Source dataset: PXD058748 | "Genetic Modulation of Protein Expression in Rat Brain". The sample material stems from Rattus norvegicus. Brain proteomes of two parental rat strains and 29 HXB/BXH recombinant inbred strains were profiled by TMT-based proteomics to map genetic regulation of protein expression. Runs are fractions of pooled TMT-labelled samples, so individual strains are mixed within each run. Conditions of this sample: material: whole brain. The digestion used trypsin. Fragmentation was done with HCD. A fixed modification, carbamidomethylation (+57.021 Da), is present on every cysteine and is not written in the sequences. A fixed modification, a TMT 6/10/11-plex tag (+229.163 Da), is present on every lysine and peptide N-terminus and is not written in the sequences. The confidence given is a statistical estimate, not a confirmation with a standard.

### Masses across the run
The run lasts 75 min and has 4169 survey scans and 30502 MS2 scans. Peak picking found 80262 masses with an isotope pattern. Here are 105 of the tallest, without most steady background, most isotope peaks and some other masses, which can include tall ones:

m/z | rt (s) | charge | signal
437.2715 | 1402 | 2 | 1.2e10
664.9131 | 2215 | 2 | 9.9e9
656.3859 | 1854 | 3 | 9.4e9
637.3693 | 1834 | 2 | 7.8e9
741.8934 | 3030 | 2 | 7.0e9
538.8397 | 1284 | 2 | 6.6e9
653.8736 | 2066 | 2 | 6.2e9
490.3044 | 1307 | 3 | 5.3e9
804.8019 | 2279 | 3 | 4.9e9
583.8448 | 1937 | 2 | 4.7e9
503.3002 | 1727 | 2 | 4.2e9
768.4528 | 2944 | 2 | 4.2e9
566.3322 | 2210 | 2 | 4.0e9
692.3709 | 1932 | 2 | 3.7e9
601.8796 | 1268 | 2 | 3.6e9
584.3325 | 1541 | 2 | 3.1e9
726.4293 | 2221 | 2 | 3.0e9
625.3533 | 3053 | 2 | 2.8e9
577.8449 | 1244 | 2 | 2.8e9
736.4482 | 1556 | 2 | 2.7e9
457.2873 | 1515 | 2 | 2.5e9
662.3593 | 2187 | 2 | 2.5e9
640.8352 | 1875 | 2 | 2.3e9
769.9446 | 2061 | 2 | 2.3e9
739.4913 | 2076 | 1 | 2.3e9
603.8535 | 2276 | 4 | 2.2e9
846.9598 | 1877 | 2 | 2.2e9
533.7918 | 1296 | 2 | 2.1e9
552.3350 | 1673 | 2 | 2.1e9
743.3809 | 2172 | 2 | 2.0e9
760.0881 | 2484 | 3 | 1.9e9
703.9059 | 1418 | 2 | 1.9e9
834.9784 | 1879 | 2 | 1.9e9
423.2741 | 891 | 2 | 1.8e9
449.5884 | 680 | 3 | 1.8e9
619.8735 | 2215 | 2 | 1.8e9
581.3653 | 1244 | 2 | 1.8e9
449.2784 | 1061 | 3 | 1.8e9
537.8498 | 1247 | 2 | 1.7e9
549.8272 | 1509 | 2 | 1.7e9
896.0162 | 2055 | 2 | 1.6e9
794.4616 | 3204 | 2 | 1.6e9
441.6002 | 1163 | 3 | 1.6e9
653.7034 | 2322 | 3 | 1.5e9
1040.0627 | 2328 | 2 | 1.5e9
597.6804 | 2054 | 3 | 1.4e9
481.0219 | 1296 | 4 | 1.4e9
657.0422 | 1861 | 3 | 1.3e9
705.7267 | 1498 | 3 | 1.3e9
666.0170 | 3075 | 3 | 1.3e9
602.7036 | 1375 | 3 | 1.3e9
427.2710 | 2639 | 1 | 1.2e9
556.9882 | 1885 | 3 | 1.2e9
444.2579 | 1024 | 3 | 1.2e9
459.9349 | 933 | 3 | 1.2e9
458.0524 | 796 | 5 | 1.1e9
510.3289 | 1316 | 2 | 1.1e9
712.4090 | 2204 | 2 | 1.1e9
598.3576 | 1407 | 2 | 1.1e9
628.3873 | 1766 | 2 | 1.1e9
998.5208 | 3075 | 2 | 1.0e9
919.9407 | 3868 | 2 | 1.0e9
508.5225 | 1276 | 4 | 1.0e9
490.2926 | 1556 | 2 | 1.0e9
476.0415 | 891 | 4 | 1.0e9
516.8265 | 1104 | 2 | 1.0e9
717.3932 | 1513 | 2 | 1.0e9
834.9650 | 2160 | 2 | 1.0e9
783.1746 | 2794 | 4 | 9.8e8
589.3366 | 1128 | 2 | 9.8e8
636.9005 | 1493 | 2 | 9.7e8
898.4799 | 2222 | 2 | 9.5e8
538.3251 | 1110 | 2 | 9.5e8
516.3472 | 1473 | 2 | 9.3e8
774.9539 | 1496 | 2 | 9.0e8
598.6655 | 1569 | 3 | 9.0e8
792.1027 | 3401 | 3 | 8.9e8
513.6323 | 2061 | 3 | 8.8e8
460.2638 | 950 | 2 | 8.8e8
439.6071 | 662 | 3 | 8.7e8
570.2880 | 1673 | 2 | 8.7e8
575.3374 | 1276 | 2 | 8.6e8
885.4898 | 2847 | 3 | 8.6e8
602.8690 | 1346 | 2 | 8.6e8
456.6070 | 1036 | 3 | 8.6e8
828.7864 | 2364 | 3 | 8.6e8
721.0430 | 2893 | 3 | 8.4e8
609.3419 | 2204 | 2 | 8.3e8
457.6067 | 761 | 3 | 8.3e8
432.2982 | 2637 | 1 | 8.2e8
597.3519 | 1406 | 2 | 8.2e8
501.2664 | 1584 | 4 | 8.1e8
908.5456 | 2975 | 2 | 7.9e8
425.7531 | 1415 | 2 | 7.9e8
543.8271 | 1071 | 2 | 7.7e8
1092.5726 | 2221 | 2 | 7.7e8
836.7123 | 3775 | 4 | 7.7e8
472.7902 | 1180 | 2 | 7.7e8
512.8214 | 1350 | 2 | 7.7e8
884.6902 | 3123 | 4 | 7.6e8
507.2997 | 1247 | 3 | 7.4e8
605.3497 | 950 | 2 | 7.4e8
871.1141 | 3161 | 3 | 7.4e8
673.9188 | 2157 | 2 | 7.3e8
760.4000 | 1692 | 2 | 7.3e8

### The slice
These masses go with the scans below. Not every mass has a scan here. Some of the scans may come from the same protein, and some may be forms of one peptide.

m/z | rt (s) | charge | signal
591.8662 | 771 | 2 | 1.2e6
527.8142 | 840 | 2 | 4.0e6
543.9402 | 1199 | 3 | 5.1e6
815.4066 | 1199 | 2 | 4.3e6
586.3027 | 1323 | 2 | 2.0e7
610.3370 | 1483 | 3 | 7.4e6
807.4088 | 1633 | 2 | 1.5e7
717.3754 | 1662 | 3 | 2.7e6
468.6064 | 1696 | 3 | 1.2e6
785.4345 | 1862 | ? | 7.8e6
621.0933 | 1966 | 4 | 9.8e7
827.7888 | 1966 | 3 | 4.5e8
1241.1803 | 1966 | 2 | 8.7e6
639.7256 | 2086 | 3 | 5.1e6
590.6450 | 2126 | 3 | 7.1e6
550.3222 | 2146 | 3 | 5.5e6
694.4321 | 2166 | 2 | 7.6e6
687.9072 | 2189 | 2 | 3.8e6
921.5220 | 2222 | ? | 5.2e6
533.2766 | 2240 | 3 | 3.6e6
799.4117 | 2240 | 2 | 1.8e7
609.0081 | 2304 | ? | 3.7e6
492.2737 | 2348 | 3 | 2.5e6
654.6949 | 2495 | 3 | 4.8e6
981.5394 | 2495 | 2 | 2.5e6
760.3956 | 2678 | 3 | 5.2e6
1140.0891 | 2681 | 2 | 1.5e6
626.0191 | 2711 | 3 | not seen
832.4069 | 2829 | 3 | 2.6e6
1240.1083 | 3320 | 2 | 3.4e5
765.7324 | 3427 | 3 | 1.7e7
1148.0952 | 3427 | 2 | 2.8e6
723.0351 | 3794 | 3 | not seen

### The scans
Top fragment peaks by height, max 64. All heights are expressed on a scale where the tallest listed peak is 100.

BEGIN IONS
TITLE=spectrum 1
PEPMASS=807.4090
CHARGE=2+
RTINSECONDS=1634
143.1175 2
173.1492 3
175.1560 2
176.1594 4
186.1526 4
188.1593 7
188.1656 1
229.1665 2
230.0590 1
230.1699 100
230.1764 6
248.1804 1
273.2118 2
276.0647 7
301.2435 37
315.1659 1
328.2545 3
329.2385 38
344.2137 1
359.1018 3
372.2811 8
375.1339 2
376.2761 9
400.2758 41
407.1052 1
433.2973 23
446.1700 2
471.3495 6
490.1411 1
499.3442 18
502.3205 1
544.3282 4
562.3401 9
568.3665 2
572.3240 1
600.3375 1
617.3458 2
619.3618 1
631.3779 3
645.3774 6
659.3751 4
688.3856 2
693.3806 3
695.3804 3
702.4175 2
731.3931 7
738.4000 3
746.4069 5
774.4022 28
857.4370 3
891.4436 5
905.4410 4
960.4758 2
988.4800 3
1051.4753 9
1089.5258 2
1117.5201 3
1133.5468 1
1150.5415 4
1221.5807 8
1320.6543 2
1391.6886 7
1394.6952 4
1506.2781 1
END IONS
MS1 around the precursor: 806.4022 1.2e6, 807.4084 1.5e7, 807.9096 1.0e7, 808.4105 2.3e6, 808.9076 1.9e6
Peaks accounted for: 376.2761 [y1]; 433.2973 [y2]; 562.3401 [y3]; 329.2385 [b1]; 400.2758 [b2]; 499.3442 [b3]; 659.3751 [b4]; 774.4022 [b5]; 905.4410 [b6]; 544.3282 [y3-H2O]; 645.3774 [y4-CH4SO]; 891.4436 [y6-CH4SO]; 1051.4753 [y7-CH4SO]; 1150.5415 [y8-CH4SO]; 1221.5807 [y9-CH4SO]; 988.4800 [b7-CH4SO]; 1117.5201 [b8-CH4SO]; 301.2435 [a1]; 372.2811 [a2]; 471.3495 [a3]; 631.3779 [a4]; 746.4069 [a5]; 276.0647 [int CD]; 375.1339 [int VCD]; 407.1052 [int CDM]; 446.1700 [int AVCD]; 230.1699 [cleaved tag]
Match: VAVCDMM[Oxidation]EGK
Confidence: 50%
Alternative assignments: VAVCDM[Oxidation]MEGK (prob. 50%)
Protein: Ubiquitin-conjugating enzyme E2 Z (Ube2z, Q3B7D1)

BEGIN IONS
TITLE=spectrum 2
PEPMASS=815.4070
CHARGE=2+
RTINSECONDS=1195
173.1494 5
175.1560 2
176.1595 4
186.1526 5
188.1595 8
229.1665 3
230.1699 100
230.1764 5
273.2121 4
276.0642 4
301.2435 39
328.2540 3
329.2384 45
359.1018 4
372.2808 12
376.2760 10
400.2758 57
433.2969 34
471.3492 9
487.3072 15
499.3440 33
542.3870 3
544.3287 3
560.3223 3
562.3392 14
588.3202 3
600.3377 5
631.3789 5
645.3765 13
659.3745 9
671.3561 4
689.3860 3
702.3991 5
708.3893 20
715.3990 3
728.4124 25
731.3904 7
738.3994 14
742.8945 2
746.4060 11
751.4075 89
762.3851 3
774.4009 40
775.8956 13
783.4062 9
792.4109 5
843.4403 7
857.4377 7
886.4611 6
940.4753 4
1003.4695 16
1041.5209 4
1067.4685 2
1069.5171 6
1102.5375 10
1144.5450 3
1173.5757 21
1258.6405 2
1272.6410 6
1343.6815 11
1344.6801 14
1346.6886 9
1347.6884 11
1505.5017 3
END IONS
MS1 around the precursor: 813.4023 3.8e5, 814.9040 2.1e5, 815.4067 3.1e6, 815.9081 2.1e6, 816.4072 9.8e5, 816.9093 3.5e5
Peaks accounted for: 376.2760 [y1]; 433.2969 [y2]; 562.3392 [y3]; 329.2384 [b1]; 400.2758 [b2]; 499.3440 [b3]; 659.3745 [b4]; 774.4009 [b5]; 544.3287 [y3-H2O]; 645.3765 [y4-CH4SO]; 792.4109 [y5-CH4SO]; 1067.4685 [y7-CH4SO]; 857.4377 [b6-CH4SO]; 301.2435 [a1]; 372.2808 [a2]; 471.3492 [a3]; 631.3789 [a4]; 746.4060 [a5]; 783.4062 [precursor-CH4SO²⁺]; 230.1699 [cleaved tag]
Match: VAVCDM[Oxidation]M[Oxidation]EGK
Confidence: 99%
Alternative assignments: none in contention
Protein: Ubiquitin-conjugating enzyme E2 Z (Ube2z, Q3B7D1)

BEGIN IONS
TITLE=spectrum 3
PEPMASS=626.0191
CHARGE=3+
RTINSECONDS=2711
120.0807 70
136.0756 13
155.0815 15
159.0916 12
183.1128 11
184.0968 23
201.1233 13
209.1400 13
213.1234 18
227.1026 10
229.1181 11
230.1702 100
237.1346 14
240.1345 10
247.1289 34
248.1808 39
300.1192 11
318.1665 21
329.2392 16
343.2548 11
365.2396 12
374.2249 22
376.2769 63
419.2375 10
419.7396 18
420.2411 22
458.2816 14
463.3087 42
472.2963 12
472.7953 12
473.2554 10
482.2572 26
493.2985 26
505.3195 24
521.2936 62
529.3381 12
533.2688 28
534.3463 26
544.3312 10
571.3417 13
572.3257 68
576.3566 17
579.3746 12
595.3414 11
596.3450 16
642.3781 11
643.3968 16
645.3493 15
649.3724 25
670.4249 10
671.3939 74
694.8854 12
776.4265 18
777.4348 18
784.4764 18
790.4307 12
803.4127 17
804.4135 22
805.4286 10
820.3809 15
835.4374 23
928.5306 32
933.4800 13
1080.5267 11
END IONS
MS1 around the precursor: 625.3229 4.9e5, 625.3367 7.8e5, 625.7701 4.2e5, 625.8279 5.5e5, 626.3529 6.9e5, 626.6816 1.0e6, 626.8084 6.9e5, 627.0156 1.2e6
Peaks accounted for: 376.2769 [y1]; 463.3087 [y2]; 534.3463 [y3]; 649.3724 [y4]; 835.4374 [y6]; 329.2392 [b1]; 458.2816 [b2]; 572.3257 [b3]; 671.3939 [b4]; 784.4764 [b5]; 928.5306 [b7]; 544.3312 [a3]; 643.3968 [a4]; 230.1702 [cleaved tag]
Match: VENVLSGLGEDASK
Confidence: 99%
Alternative assignments: none in contention
Protein: Shroom family member 3 (Shroom3, A0ABK0LXV9)

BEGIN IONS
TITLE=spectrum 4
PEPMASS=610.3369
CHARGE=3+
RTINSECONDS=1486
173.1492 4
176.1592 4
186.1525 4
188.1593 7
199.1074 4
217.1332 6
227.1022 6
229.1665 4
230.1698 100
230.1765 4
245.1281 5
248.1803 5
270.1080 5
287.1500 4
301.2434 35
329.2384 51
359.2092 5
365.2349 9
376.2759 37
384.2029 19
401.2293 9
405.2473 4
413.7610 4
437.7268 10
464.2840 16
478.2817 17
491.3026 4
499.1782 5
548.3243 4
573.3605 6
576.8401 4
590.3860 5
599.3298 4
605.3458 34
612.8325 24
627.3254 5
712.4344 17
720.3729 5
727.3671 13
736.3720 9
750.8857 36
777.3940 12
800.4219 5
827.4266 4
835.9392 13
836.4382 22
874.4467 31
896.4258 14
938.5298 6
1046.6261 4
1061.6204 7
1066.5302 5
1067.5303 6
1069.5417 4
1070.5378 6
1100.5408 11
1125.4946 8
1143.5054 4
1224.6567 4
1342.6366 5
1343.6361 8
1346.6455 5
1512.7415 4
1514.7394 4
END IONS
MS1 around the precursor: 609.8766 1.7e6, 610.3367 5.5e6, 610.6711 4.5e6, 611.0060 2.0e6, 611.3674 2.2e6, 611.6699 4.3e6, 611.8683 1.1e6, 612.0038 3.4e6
Peaks accounted for: 376.2759 [y1]; 491.3026 [y2]; 548.3243 [y3]; 605.3458 [y4]; 720.3729 [y5]; 777.3940 [y6]; 874.4467 [y7]; 437.7268 [y7²⁺]; 1100.5408 [y9]; 750.8857 [y12²⁺]; 329.2384 [b1]; 573.3605 [b3]; 365.2349 [b4²⁺]; 413.7610 [b5²⁺]; 478.2817 [b6²⁺]; 1224.6567 [b9]; 612.8325 [b9²⁺]; 727.3671 [b12²⁺]; 712.4344 [b4-NH3]; 405.2473 [b5-NH3²⁺]; 938.5298 [b6-NH3]; 301.2434 [a1]; 199.1074 [int PE-CO]; 217.1332 [int PF-CO]; 227.1022 [int PE]; 245.1281 [int PF]; 270.1080 [int PGD]; 401.2293 [int PFR]; 499.1782 [int PGDGGD]; 627.3254 [int PFRPE]; 230.1698 [cleaved tag]
Match: VPFRPEPGDGGDK
Confidence: 99%
Alternative assignments: none in contention
Protein: YLP motif-containing protein 1 (Ylpm1, A0A0G2JYQ3)

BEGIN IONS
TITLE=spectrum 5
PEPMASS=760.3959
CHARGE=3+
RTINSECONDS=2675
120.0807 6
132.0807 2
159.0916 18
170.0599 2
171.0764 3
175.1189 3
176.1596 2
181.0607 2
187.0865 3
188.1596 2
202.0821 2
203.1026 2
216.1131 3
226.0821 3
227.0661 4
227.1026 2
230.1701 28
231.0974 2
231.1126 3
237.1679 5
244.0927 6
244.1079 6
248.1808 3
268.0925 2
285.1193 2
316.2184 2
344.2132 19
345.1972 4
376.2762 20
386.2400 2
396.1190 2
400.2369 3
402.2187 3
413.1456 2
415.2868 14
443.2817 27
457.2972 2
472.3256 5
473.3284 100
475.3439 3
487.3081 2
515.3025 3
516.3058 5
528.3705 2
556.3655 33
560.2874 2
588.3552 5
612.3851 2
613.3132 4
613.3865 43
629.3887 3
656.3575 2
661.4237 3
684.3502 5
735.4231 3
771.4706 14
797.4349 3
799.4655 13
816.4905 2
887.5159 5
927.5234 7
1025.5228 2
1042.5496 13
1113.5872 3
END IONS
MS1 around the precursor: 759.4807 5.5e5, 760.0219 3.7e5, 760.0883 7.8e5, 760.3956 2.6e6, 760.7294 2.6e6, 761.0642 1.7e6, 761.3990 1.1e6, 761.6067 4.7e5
Peaks accounted for: 376.2762 [y1]; 473.3284 [y2]; 237.1679 [y2²⁺]; 588.3552 [y3]; 735.4231 [y4]; 344.2132 [b1]; 443.2817 [b2]; 556.3655 [b3]; 613.3865 [b4]; 799.4655 [b5]; 927.5234 [b6]; 1042.5496 [b7]; 1113.5872 [b8]; 1025.5228 [b7-NH3]; 316.2184 [a1]; 415.2868 [a2]; 528.3705 [a3]; 771.4706 [a5]; 202.0821 [int NS]; 203.1026 [int TE-CO]; 216.1131 [int GW-CO]; 231.0974 [int TE]; 244.0927 [int QD]; 244.1079 [int GW]; 120.0807 [Imm-F]; 159.0916 [Imm-W]; 230.1701 [cleaved tag]
Match: NVLGWQDANSTEFDPK
Confidence: 99%
Alternative assignments: none in contention
Protein: a variant or close relative of CTP synthase 2 (Ctps2, Q5U2N0)

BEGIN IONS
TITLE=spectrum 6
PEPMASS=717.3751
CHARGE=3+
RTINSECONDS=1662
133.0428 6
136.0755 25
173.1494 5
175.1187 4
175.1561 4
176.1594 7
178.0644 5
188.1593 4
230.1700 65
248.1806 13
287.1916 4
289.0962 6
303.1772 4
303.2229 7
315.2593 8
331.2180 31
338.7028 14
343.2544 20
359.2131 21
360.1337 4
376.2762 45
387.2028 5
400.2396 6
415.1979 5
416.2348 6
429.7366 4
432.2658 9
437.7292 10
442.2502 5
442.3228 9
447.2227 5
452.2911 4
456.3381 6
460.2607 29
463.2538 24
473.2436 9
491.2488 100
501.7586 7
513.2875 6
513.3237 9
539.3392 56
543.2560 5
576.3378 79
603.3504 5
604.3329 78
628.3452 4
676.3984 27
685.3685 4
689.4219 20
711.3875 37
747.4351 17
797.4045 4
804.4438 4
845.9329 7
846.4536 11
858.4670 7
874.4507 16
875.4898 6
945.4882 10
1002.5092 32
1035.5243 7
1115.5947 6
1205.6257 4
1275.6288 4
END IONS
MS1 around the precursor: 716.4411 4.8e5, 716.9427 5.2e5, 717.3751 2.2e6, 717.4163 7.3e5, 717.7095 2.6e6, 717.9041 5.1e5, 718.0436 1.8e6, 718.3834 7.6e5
Peaks accounted for: 376.2762 [y1]; 539.3392 [y2]; 676.3984 [y3]; 338.7028 [y3²⁺]; 747.4351 [y4]; 875.4898 [y5]; 1035.5243 [y6]; 1205.6257 [y8]; 797.4045 [y12²⁺]; 845.9329 [y13²⁺]; 359.2131 [b1]; 460.2607 [b2]; 711.3875 [b5]; 874.4507 [b6]; 945.4882 [b7]; 1002.5092 [b8]; 1115.5947 [b9]; 1275.6288 [b10]; 858.4670 [y5-NH3]; 429.7366 [y5-NH3²⁺]; 442.2502 [b2-H2O]; 331.2180 [a1]; 432.2658 [a2]; 846.4536 [a6]; 289.0962 [int CQ]; 360.1337 [int CQA]; 415.1979 [int PPGY]; 543.2560 [int PPGYAG]; 133.0428 [Imm-C(cam)]; 136.0755 [Imm-Y]; 230.1700 [cleaved tag]
Match: ETPPGYAGLCQAHYK
Confidence: 99%
Alternative assignments: none in contention
Protein: RBR-type E3 ubiquitin transferase (Rnf31, E9PU29)

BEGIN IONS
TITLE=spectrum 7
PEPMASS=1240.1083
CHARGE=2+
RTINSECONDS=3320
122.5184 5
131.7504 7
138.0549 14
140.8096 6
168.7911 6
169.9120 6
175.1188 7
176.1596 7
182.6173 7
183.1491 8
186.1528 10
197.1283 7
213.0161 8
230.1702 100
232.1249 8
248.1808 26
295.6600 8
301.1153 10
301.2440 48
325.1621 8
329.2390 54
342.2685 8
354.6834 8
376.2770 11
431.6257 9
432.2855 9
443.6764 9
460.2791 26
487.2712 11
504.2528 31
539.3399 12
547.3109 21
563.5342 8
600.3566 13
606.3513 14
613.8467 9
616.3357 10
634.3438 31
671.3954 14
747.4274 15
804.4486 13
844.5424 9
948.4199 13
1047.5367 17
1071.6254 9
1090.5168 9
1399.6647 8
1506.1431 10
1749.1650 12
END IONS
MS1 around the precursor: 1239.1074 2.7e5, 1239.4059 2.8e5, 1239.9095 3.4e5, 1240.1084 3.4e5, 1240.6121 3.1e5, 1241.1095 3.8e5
Peaks accounted for: 175.1188 [y1]; 504.2528 [y5]; 948.4199 [y8]; 329.2390 [b1]; 460.2791 [b2]; 547.3109 [b3]; 634.3438 [b4]; 747.4274 [b5]; 804.4486 [b6]; 1047.5367 [b8]; 616.3357 [b4-H2O]; 301.2440 [a1]; 432.2855 [a2]; 606.3513 [a4]; 301.1153 [int GNE]; 230.1702 [cleaved tag]
Match: VMSSIGNELANSVWEEGSQGR
Confidence: 99%
Alternative assignments: none in contention
Protein: ArfGAP with GTPase domain, ankyrin repeat and PH domain 1 (Agap1, A0A8I6AWZ3)

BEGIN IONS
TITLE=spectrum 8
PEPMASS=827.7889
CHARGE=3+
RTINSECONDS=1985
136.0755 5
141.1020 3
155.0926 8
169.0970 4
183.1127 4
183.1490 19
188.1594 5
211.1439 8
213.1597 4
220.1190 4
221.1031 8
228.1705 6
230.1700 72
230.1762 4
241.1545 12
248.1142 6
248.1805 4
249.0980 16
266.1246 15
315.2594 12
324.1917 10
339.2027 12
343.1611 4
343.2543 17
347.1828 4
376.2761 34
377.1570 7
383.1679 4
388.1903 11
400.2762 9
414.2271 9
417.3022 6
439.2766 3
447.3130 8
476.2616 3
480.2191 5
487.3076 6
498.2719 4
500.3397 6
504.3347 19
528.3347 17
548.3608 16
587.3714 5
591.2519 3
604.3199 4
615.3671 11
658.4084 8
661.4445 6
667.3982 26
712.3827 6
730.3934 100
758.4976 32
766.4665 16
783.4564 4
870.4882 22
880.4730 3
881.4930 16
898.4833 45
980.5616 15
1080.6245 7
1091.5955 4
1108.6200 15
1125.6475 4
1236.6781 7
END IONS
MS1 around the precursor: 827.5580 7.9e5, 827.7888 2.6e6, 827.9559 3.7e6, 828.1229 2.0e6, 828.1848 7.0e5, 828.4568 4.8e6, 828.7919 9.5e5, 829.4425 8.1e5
Peaks accounted for: 376.2761 [y1]; 504.3347 [y2]; 667.3982 [y3]; 766.4665 [y4]; 881.4930 [y5]; 980.5616 [y6]; 343.2543 [b1]; 400.2762 [b2]; 528.3347 [b3]; 615.3671 [b4]; 730.3934 [b5]; 898.4833 [b7]; 1108.6200 [b9]; 1236.6781 [b10]; 487.3076 [y2-NH3]; 712.3827 [b5-H2O]; 880.4730 [b7-H2O]; 1091.5955 [b9-NH3]; 315.2594 [a1]; 500.3397 [a3]; 587.3714 [a4]; 870.4882 [a7]; 1080.6245 [a9]; 141.1020 [int PA-CO]; 169.0970 [int PA]; 183.1490 [int PL-CO]; 211.1439 [int PL]; 266.1246 [int QH]; 339.2027 [int PLQ]; 343.1611 [int QVD]; 476.2616 [int PLQH]; 480.2191 [int HQVD]; 604.3199 [int PLQHQ]; 136.0755 [Imm-Y]; 230.1700 [cleaved tag]
Match: LGQSDPAPLQHQVDVYQK
Confidence: 99%
Alternative assignments: none in contention
Protein: Transketolase (Tkt, P50137)

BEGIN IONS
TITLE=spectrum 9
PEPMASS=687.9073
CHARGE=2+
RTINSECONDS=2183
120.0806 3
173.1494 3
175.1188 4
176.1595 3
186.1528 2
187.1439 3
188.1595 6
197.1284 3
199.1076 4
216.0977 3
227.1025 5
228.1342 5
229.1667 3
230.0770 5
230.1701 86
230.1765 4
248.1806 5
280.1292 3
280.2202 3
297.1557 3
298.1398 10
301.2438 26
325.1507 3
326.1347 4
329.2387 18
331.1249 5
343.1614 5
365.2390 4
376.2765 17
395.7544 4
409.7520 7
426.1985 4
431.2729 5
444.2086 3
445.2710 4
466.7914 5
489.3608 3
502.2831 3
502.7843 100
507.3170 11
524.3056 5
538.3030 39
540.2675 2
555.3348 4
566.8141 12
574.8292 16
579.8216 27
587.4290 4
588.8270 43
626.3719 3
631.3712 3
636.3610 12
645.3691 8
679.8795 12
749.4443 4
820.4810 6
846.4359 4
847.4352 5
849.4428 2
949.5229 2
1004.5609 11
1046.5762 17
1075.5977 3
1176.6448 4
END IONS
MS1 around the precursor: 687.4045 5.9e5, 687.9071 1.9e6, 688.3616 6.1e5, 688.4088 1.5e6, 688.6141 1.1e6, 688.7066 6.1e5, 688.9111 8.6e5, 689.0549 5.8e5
Peaks accounted for: 376.2765 [y1]; 507.3170 [y2]; 636.3610 [y3]; 749.4443 [y4]; 820.4810 [y5]; 949.5229 [y6]; 1046.5762 [y7]; 329.2387 [b1]; 555.3348 [b3]; 626.3719 [b4]; 301.2438 [a1]; 230.1701 [cleaved tag]
Match: VPEALEMK
Confidence: 99%
Alternative assignments: none in contention
Protein: Gamma-aminobutyric acid receptor subunit alpha-3 (Gabra3, P20236)

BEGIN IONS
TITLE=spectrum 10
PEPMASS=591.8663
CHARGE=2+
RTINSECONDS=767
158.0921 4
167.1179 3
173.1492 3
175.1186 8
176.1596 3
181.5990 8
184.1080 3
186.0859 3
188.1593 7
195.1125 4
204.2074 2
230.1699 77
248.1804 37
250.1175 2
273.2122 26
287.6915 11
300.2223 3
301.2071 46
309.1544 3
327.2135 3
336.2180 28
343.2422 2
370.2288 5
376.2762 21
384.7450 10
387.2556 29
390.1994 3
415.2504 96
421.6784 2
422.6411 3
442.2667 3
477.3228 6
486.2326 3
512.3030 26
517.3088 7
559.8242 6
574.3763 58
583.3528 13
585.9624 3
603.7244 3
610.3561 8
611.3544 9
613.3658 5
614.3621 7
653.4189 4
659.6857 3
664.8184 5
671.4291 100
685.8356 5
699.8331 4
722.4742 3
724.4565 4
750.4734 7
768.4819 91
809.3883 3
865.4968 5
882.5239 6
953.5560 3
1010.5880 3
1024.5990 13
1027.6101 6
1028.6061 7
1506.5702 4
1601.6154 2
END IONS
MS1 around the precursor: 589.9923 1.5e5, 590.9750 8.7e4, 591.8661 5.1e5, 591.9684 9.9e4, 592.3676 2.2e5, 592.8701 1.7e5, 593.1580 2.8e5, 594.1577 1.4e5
Peaks accounted for: 376.2762 [y1]; 477.3228 [y2]; 574.3763 [y3]; 671.4291 [y4]; 336.2180 [y4²⁺]; 768.4819 [y5]; 384.7450 [y5²⁺]; 882.5239 [y6]; 301.2071 [b1]; 415.2504 [b2]; 512.3030 [b3]; 653.4189 [y4-H2O]; 327.2135 [y4-H2O²⁺]; 750.4734 [y5-H2O]; 865.4968 [y6-NH3]; 273.2122 [a1]; 387.2556 [a2]; 583.3528 [precursor-NH3²⁺]; 167.1179 [int PP-CO]; 195.1125 [int PP]; 309.1544 [int NPP]; 230.1699 [cleaved tag]
Match: ANPPPTK
Confidence: 99%
Alternative assignments: none in contention
Protein: Treacher Collins Franceschetti syndrome 1, homolog (Predicted), isoform CRA_a (Tcof1_predicted, A6IXE0)

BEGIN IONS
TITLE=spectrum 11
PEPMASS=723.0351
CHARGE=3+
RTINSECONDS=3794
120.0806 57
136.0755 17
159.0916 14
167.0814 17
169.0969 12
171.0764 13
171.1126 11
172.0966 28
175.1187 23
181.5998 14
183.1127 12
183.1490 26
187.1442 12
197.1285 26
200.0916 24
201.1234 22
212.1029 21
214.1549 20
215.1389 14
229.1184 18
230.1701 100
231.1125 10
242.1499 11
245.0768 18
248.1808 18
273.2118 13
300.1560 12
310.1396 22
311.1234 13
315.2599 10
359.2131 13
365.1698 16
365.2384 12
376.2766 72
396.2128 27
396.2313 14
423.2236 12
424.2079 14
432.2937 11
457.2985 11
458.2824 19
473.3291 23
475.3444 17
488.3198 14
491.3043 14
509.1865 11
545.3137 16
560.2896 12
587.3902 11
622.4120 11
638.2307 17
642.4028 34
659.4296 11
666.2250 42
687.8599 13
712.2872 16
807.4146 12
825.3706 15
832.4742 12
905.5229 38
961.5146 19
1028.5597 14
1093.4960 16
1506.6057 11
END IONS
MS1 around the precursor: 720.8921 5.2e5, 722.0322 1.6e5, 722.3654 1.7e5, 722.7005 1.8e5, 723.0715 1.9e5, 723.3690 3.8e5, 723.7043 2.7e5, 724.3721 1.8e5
Peaks accounted for: 175.1187 [y1]; 488.3198 [y4]; 587.3902 [y5]; 832.4742 [y7]; 961.5146 [y8]; 359.2131 [b1]; 458.2824 [b2]; 545.3137 [b3]; 807.4146 [b5]; 1093.4960 [b8]; 120.0806 [Imm-F]; 230.1701 [cleaved tag]
Match: EVSFDGNDLENMVLSLR
Confidence: 99%
Alternative assignments: none in contention
Protein: HECT domain E3 ubiquitin protein ligase 4 (Hectd4, A0A8I5ZZM0)

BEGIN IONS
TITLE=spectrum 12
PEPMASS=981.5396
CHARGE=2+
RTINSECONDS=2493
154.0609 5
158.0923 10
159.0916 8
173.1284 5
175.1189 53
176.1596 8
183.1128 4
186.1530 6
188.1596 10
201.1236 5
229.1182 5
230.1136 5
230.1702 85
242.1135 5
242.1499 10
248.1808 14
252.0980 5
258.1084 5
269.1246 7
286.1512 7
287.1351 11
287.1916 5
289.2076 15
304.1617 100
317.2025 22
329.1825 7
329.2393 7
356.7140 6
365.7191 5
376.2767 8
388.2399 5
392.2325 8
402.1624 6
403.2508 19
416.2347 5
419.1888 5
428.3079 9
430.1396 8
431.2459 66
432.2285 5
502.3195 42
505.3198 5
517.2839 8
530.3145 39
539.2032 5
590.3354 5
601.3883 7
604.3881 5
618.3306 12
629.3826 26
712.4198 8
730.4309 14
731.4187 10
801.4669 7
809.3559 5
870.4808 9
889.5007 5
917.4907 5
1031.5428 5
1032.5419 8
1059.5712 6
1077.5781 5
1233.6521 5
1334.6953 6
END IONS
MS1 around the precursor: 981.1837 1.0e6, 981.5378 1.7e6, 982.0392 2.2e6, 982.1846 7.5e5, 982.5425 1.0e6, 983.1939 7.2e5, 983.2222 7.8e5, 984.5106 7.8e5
Peaks accounted for: 175.1189 [y1]; 304.1617 [y2]; 419.1888 [y3]; 317.2025 [b1]; 431.2459 [b2]; 530.3145 [b3]; 629.3826 [b4]; 730.4309 [b5]; 801.4669 [b6]; 158.0923 [y1-NH3]; 286.1512 [y2-H2O]; 287.1351 [y2-NH3]; 402.1624 [y3-NH3]; 712.4198 [b5-H2O]; 870.4808 [b7-H2O]; 289.2076 [a1]; 403.2508 [a2]; 502.3195 [a3]; 601.3883 [a4]; 173.1284 [int VT-CO]; 183.1128 [int VT-H2O]; 201.1236 [int VT]; 229.1182 [int LD]; 242.1499 [int IQ]; 329.1825 [int SIQ]; 230.1702 [cleaved tag]
Match: SNVVTASTSIQLLDER
Confidence: 99%
Alternative assignments: none in contention
Protein: Voltage-dependent calcium channel subunit alpha-2/delta-3 (Cacna2d3, Q8CFG5)
Another precursor seems to contribute: GETTLWNPGCDHAGIATQVVVEK (3+, m/z 980.85): 376.2767 [y1]; 416.2347 [b2]; 505.3198 [y2]; 517.2839 [b3]; 604.3881 [y3]; 618.3306 [b4]; 731.4187 [b5]; 917.4907 [b6]; 1031.5428 [b7]

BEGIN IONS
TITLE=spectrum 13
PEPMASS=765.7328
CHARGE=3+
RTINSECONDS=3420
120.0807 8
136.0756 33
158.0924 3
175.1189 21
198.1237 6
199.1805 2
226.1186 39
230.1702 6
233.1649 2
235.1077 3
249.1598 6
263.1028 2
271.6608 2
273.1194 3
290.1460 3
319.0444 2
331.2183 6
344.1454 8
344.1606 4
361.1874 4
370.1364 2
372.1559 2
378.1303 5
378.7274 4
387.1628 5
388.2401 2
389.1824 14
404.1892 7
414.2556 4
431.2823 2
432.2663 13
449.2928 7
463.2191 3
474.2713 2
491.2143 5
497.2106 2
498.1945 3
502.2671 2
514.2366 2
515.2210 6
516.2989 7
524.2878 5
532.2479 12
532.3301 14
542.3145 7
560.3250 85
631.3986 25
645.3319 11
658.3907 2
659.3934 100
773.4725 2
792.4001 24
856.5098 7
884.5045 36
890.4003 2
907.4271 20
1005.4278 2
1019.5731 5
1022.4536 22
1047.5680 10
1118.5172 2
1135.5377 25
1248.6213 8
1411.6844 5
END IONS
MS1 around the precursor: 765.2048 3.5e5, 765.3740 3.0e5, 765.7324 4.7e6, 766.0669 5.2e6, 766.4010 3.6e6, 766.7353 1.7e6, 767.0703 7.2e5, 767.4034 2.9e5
Peaks accounted for: 175.1189 [y1]; 290.1460 [y2]; 404.1892 [y3]; 532.2479 [y4]; 645.3319 [y5]; 792.4001 [y6]; 907.4271 [y7]; 1022.4536 [y8]; 1135.5377 [y9]; 1248.6213 [y10]; 1411.6844 [y11]; 331.2183 [b1]; 432.2663 [b2]; 560.3250 [b3]; 659.3934 [b4]; 884.5045 [b6]; 1047.5680 [b7]; 158.0924 [y1-NH3]; 273.1194 [y2-NH3]; 387.1628 [y3-NH3]; 514.2366 [y4-H2O]; 515.2210 [y4-NH3]; 890.4003 [y7-NH3]; 1005.4278 [y8-NH3]; 1118.5172 [y9-NH3]; 414.2556 [b2-H2O]; 542.3145 [b3-H2O]; 532.3301 [a3]; 631.3986 [a4]; 856.5098 [a6]; 1019.5731 [a7]; 198.1237 [int PQ-CO]; 226.1186 [int PQ]; 235.1077 [int DF-CO]; 263.1028 [int DF]; 344.1454 [int LDD]; 378.1303 [int DDF]; 389.1824 [int PQY]; 491.2143 [int LDDF]; 502.2671 [int PQYI]; 120.0807 [Imm-F]; 136.0756 [Imm-Y]; 230.1702 [cleaved tag]
Match: TTQVPQYILDDFIQNDR
Confidence: 99%
Alternative assignments: none in contention
Protein: ATP-dependent RNA helicase A (Dhx9, A0A8I6ABZ7)

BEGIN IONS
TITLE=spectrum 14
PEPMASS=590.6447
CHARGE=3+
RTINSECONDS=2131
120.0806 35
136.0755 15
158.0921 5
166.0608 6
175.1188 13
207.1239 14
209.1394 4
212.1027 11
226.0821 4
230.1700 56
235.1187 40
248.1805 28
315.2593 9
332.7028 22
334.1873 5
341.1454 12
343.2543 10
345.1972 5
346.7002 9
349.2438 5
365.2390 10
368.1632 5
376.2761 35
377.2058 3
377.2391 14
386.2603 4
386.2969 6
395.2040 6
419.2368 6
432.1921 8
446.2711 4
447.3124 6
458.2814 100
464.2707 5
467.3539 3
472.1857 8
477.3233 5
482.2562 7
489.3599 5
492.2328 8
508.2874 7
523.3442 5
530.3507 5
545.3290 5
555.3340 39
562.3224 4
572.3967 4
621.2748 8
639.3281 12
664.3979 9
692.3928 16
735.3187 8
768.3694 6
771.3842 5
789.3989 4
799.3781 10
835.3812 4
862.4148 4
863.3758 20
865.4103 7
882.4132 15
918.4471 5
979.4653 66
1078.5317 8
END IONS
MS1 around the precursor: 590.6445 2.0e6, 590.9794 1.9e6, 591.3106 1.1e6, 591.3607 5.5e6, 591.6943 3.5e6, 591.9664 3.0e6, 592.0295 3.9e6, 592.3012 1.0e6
Peaks accounted for: 175.1188 [y1]; 395.2040 [y3]; 508.2874 [y4]; 639.3281 [y5]; 768.3694 [y6]; 882.4132 [y7]; 979.4653 [y8]; 1078.5317 [y9]; 343.2543 [b1]; 458.2814 [b2]; 555.3340 [b3]; 692.3928 [b4]; 346.7002 [b4²⁺]; 158.0921 [y1-NH3]; 789.3989 [b12-H2O²⁺]; 315.2593 [a1]; 664.3979 [a4]; 207.1239 [int PH-CO]; 212.1027 [int PN]; 235.1187 [int PH]; 334.1873 [int PHV]; 341.1454 [int PNE]; 472.1857 [int PNEM]; 136.0755 [Imm-Y]; 230.1700 [cleaved tag]
Match: IDPHVPNEMLYGR
Confidence: 99%
Alternative assignments: none in contention
Protein: Glutathione S-transferase LANCL1 (Lancl1, Q9QX69)

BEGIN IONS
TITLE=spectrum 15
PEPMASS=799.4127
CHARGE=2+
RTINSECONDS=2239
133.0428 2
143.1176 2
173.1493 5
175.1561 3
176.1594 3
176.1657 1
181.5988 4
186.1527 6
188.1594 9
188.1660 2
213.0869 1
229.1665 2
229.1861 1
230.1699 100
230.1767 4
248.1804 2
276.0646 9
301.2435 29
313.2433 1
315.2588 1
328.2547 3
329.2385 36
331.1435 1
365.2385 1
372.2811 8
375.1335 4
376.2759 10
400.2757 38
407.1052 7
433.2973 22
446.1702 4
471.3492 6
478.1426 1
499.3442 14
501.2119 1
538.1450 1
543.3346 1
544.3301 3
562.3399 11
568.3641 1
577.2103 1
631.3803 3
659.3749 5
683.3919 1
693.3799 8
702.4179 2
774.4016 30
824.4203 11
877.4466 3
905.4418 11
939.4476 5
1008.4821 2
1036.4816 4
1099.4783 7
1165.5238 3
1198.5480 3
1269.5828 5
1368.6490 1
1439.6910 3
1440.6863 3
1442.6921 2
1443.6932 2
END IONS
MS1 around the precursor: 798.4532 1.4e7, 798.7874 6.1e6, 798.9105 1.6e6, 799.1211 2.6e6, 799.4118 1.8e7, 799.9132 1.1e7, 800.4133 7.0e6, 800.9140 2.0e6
Against scan 2, the neutral mass is about 31.99 Da lighter. Shared peaks include that scan's b1, b2, b3, b4, b5, y1, y2 and y3.
Peaks accounted for: 376.2759 [y1]; 433.2973 [y2]; 562.3399 [y3]; 693.3799 [y4]; 824.4203 [y5]; 939.4476 [y6]; 1099.4783 [y7]; 1198.5480 [y8]; 1269.5828 [y9]; 329.2385 [b1]; 400.2757 [b2]; 499.3442 [b3]; 659.3749 [b4]; 774.4016 [b5]; 905.4418 [b6]; 1036.4816 [b7]; 1165.5238 [b8]; 544.3301 [y3-H2O]; 301.2435 [a1]; 372.2811 [a2]; 471.3492 [a3]; 631.3803 [a4]; 877.4466 [a6]; 1008.4821 [a7]; 276.0646 [int CD]; 331.1435 [int AVC]; 375.1335 [int VCD]; 407.1052 [int CDM]; 446.1702 [int AVCD]; 538.1450 [int CDMM]; 133.0428 [Imm-C(cam)]; 230.1699 [cleaved tag]
Match: VAVCDMMEGK
Confidence: 99%
Alternative assignments: none in contention
Protein: Ubiquitin-conjugating enzyme E2 Z (Ube2z, Q3B7D1)

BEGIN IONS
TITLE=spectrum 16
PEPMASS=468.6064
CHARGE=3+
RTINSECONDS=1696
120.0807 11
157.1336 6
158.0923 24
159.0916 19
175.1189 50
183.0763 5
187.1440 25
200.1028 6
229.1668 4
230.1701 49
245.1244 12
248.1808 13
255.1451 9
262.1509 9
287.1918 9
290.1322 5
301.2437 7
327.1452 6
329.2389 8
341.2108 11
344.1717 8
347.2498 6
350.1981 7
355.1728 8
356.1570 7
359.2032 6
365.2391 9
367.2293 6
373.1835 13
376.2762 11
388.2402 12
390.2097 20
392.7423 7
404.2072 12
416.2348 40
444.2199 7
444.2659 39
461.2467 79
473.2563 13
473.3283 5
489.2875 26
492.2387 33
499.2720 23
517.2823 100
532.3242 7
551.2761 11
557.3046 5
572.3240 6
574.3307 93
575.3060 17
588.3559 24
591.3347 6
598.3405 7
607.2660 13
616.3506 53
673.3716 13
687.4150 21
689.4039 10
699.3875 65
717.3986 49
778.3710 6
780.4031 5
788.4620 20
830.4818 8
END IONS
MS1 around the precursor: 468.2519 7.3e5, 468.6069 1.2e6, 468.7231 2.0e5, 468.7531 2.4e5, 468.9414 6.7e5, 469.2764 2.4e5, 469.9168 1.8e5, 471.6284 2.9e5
Peaks accounted for: 175.1189 [y1]; 262.1509 [y2]; 390.2097 [y3]; 461.2467 [y4]; 574.3307 [y5]; 687.4150 [y6]; 788.4620 [y7]; 444.2659 [y8²⁺]; 287.1918 [b1]; 416.2348 [b2]; 517.2823 [b3]; 616.3506 [b4]; 717.3986 [b5]; 830.4818 [b6]; 158.0923 [y1-NH3]; 245.1244 [y2-NH3]; 373.1835 [y3-NH3]; 444.2199 [y4-NH3]; 557.3046 [y5-NH3]; 499.2720 [b3-H2O]; 598.3405 [b4-H2O]; 699.3875 [b5-H2O]; 388.2402 [a2]; 489.2875 [a3]; 588.3559 [a4]; 689.4039 [a5]; 200.1028 [int AQ]; 230.1701 [cleaved tag]
Match: GETVTILAQSR
Confidence: 99%
Alternative assignments: none in contention
Protein: Tight junction protein 2 (Tjp2, A0ABK0LFN1)

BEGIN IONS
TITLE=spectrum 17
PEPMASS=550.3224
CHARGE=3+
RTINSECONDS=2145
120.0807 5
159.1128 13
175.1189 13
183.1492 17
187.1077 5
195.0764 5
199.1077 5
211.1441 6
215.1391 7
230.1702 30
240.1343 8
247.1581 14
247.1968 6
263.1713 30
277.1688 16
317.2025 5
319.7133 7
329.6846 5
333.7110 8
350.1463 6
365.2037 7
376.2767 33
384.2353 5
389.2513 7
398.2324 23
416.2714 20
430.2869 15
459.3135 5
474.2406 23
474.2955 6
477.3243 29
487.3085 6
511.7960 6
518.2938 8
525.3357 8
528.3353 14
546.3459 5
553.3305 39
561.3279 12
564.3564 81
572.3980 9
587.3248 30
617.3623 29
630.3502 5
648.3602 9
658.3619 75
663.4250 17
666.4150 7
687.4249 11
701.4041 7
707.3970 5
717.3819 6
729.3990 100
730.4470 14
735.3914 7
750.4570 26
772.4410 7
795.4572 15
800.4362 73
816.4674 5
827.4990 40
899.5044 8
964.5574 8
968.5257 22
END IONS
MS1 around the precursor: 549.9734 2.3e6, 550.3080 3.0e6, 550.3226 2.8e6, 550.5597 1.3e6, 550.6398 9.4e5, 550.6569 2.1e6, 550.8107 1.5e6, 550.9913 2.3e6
Peaks accounted for: 376.2767 [y1]; 477.3243 [y2]; 564.3564 [y3]; 663.4250 [y4]; 750.4570 [y5]; 474.2406 [b2]; 587.3248 [b3]; 658.3619 [b4]; 729.3990 [b5]; 800.4362 [b6]; 899.5044 [b7]; 459.3135 [y2-H2O]; 546.3459 [y3-H2O]; 968.5257 [b8-H2O]; 701.4041 [a5]; 772.4410 [a6]; 159.1128 [int VS-CO]; 187.1077 [int VS]; 230.1702 [cleaved tag]
Match: EDLAAAVSVSTK
Confidence: 99%
Alternative assignments: none in contention
Protein: Tight junction protein 2 (Tjp2, A0ABK0LFN1)

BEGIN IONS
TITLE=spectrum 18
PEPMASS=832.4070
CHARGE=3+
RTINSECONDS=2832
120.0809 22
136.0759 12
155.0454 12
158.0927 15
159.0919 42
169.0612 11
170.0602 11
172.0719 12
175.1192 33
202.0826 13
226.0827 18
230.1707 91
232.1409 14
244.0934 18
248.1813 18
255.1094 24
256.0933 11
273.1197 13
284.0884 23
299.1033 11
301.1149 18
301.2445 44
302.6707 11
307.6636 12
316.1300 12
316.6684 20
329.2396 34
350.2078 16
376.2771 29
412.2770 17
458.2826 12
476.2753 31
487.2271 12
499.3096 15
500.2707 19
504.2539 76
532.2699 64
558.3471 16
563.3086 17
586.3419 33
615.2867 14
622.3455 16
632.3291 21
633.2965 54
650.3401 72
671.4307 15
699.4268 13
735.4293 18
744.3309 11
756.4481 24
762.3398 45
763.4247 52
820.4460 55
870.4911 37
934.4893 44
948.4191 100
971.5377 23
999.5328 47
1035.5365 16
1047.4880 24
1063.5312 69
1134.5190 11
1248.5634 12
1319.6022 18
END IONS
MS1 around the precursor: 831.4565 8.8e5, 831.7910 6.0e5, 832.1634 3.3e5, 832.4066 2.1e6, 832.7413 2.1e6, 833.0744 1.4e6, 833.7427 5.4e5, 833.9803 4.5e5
Relative to scan 7, this peptide measures about 16.00 Da heavier. The peaks in common include that scan's b1, y1, y5 and y8. Moved by the same mass: scan 7's b2 to 476.2753, b3 to 563.3086, b4 to 650.3401, b5 to 763.4247, b6 to 820.4460.
Peaks accounted for: 175.1192 [y1]; 232.1409 [y2]; 504.2539 [y5]; 633.2965 [y6]; 762.3398 [y7]; 948.4191 [y8]; 1047.4880 [y9]; 1134.5190 [y10]; 1248.5634 [y11]; 1319.6022 [y12]; 329.2396 [b1]; 476.2753 [b2]; 563.3086 [b3]; 650.3401 [b4]; 763.4247 [b5]; 820.4460 [b6]; 934.4893 [b7]; 1063.5312 [b8]; 158.0927 [y1-NH3]; 487.2271 [y5-NH3]; 615.2867 [y6-H2O]; 744.3309 [y7-H2O]; 412.2770 [b2-CH4SO]; 499.3096 [b3-CH4SO]; 586.3419 [b4-CH4SO]; 632.3291 [b4-H2O]; 699.4268 [b5-CH4SO]; 756.4481 [b6-CH4SO]; 870.4911 [b7-CH4SO]; 999.5328 [b8-CH4SO]; 301.2445 [a1]; 622.3455 [a4]; 735.4293 [a5]; 1035.5365 [a8]; 172.0719 [int GN]; 202.0826 [int NS]; 226.0827 [int NE-H2O]; 244.0934 [int NE]; 255.1094 [int ANS-H2O]; 273.1197 [int ANS]; 301.1149 [int GNE]; 316.1300 [int WE]; 159.0919 [Imm-W]; 230.1707 [cleaved tag]
Match: VM[Oxidation]SSIGNELANSVWEEGSQGR
Confidence: 99%
Alternative assignments: none in contention
Protein: ArfGAP with GTPase domain, ankyrin repeat and PH domain 1 (Agap1, A0A8I6AWZ3)

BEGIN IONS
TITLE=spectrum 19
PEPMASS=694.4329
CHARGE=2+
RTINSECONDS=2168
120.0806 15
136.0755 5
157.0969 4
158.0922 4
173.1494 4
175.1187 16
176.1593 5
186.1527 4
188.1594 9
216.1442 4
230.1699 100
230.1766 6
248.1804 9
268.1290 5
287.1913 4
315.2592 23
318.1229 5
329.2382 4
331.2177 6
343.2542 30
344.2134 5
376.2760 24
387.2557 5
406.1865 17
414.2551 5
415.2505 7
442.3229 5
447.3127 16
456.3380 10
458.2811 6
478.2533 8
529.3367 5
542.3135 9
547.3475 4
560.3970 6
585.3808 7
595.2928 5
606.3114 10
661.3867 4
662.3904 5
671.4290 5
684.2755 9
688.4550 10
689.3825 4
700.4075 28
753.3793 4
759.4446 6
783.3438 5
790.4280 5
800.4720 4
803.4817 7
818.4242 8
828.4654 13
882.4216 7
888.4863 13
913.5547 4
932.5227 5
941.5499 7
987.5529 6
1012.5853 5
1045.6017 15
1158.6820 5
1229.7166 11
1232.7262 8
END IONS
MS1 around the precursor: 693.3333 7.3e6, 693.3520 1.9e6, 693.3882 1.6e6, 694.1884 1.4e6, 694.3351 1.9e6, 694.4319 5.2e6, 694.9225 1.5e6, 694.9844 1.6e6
Peaks accounted for: 376.2760 [y1]; 447.3127 [y2]; 560.3970 [y3]; 688.4550 [y4]; 803.4817 [y5]; 932.5227 [y6]; 1045.6017 [y7]; 343.2542 [b1]; 456.3380 [b2]; 585.3808 [b3]; 700.4075 [b4]; 828.4654 [b5]; 941.5499 [b6]; 1012.5853 [b7]; 671.4290 [y4-NH3]; 315.2592 [a1]; 800.4720 [a5]; 913.5547 [a6]; 230.1699 [cleaved tag]
Match: ILEDQLAK
Confidence: 99%
Alternative assignments: none in contention
Protein: Coiled-coil domain-containing protein 39 (Ccdc39, D3Z8K2)

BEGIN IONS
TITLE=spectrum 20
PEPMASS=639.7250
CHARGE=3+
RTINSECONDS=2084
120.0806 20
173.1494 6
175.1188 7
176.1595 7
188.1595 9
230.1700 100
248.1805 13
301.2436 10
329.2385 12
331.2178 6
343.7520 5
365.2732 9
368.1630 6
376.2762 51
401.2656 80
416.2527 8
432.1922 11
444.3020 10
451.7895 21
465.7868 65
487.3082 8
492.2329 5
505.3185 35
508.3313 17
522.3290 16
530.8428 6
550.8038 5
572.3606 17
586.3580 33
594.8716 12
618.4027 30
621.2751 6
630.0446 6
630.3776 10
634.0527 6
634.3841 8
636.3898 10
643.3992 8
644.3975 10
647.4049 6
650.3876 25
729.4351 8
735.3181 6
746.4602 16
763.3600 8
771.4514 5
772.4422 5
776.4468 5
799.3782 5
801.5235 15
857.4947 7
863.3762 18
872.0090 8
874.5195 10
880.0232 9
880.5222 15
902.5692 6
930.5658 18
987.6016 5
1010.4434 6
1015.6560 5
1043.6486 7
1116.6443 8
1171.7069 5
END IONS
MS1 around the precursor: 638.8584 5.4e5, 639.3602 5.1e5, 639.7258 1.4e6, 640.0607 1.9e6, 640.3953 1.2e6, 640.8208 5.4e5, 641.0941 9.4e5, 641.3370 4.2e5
Peaks accounted for: 376.2762 [y1]; 505.3185 [y2]; 618.4027 [y3]; 746.4602 [y4]; 874.5195 [y5]; 987.6016 [y6]; 1116.6443 [y7]; 329.2385 [b1]; 343.7520 [b2²⁺]; 801.5235 [b3]; 401.2656 [b3²⁺]; 930.5658 [b4]; 465.7868 [b4²⁺]; 1043.6486 [b5]; 522.3290 [b5²⁺]; 1171.7069 [b6]; 586.3580 [b6²⁺]; 650.3876 [b7²⁺]; 771.4514 [b9²⁺]; 487.3082 [y2-H2O]; 729.4351 [y4-NH3]; 857.4947 [y5-NH3]; 301.2436 [a1]; 902.5692 [a4]; 1015.6560 [a5]; 634.0527 [precursor-NH3³⁺]; 230.1700 [cleaved tag]; 634.3841 [precursor-NH3³⁺+i]
Match: VKDEIQQLEK
Confidence: 99%
Alternative assignments: none in contention
Protein: Coiled-coil domain-containing protein 39 (Ccdc39, D3Z8K2)

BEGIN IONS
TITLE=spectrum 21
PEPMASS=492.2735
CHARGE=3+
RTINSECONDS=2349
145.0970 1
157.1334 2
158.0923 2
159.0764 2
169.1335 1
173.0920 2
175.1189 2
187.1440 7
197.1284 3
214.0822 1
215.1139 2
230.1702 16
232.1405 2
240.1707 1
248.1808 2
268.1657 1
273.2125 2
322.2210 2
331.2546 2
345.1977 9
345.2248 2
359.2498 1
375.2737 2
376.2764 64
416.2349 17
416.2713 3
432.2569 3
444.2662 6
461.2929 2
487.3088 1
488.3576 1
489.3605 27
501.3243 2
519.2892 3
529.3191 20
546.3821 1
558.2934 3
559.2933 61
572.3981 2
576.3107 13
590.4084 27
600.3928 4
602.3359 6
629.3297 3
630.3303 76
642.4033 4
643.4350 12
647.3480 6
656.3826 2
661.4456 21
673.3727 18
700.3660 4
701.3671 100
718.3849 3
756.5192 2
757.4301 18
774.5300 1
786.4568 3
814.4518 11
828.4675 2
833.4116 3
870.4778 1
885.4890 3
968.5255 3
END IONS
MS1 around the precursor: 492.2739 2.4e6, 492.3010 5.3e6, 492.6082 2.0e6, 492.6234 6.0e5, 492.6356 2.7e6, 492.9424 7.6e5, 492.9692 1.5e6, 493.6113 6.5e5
Peaks accounted for: 175.1189 [y1]; 232.1405 [y2]; 345.2248 [y3]; 432.2569 [y4]; 519.2892 [y5]; 576.3107 [y6]; 647.3480 [y7]; 718.3849 [y8]; 833.4116 [y9]; 416.2349 [b2]; 529.3191 [b3]; 642.4033 [b4]; 757.4301 [b5]; 828.4675 [b6]; 158.0923 [y1-NH3]; 215.1139 [y2-NH3]; 273.2125 [a1]; 501.3243 [a3]; 230.1702 [cleaved tag]
Match: ADLIDAAGSSLGR
Confidence: 99%
Alternative assignments: none in contention
Protein: HECT domain E3 ubiquitin protein ligase 4 (Hectd4, A0A8I5ZZM0)

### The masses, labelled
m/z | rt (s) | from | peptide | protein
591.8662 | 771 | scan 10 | ANPPPTK | Treacher Collins Franceschetti syndrome 1, homolog (Predicted), isoform CRA_a (A6IXE0)
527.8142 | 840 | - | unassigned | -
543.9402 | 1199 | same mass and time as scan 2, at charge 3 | VAVCDM[Oxidation]M[Oxidation]EGK | Ube2z
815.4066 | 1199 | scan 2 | VAVCDM[Oxidation]M[Oxidation]EGK | Ube2z
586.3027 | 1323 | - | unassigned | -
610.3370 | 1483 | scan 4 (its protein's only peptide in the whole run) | VPFRPEPGDGGDK | Ylpm1 (rests on one peptide)
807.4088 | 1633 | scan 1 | VAVCDMM[Oxidation]EGK (site uncertain) | Ube2z
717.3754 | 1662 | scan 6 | ETPPGYAGLCQAHYK | Rnf31
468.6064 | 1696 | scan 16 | GETVTILAQSR | Tjp2
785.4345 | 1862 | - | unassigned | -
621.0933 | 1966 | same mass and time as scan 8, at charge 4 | LGQSDPAPLQHQVDVYQK | Tkt
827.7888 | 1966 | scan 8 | LGQSDPAPLQHQVDVYQK | Tkt
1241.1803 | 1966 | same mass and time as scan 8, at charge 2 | LGQSDPAPLQHQVDVYQK | Tkt
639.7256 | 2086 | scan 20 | VKDEIQQLEK | Ccdc39
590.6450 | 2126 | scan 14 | IDPHVPNEMLYGR | Lancl1
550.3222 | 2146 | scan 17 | EDLAAAVSVSTK | Tjp2
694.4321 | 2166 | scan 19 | ILEDQLAK | Ccdc39
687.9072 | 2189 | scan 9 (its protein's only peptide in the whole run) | VPEALEMK | Gabra3 (rests on one peptide)
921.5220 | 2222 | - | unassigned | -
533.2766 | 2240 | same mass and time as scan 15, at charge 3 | VAVCDMMEGK | Ube2z
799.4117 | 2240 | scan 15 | VAVCDMMEGK | Ube2z
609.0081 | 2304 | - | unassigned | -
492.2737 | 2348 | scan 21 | ADLIDAAGSSLGR | Hectd4
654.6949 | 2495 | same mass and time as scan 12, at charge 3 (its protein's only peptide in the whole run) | SNVVTASTSIQLLDER | Cacna2d3 (rests on one peptide)
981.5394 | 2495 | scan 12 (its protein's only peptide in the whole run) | SNVVTASTSIQLLDER | Cacna2d3 (rests on one peptide)
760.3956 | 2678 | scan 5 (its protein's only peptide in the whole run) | NVLGWQDANSTEFDPK | a variant or close relative of Ctps2 (rests on one peptide)
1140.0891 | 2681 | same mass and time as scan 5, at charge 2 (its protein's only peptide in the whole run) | NVLGWQDANSTEFDPK | a variant or close relative of Ctps2 (rests on one peptide)
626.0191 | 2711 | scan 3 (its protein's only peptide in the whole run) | VENVLSGLGEDASK | Shroom3 (rests on one peptide)
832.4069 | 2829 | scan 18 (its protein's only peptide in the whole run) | VM[Oxidation]SSIGNELANSVWEEGSQGR | Agap1 (rests on one peptide)
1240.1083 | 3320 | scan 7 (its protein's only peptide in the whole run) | VMSSIGNELANSVWEEGSQGR | Agap1 (rests on one peptide)
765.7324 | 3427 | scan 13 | TTQVPQYILDDFIQNDR | Dhx9
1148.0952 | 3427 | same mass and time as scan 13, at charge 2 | TTQVPQYILDDFIQNDR | Dhx9
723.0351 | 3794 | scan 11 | EVSFDGNDLENMVLSLR | Hectd4

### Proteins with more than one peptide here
- Scans 11 and 21: 2 peptides of HECT domain E3 ubiquitin protein ligase 4 (Hectd4, A0A8I5ZZM0). These scans cover residues 665-677 and 1514-1530 of its 4506 residues.
- Scans 16 and 17: 2 peptides of Tight junction protein 2 (Tjp2, A0ABK0LFN1). These scans cover residues 629-639 and 752-763 of its 1234 residues.
- Scans 19 and 20: 2 peptides of Coiled-coil domain-containing protein 39 (Ccdc39, D3Z8K2). These scans cover residues 26-33 and 97-106 of its 934 residues.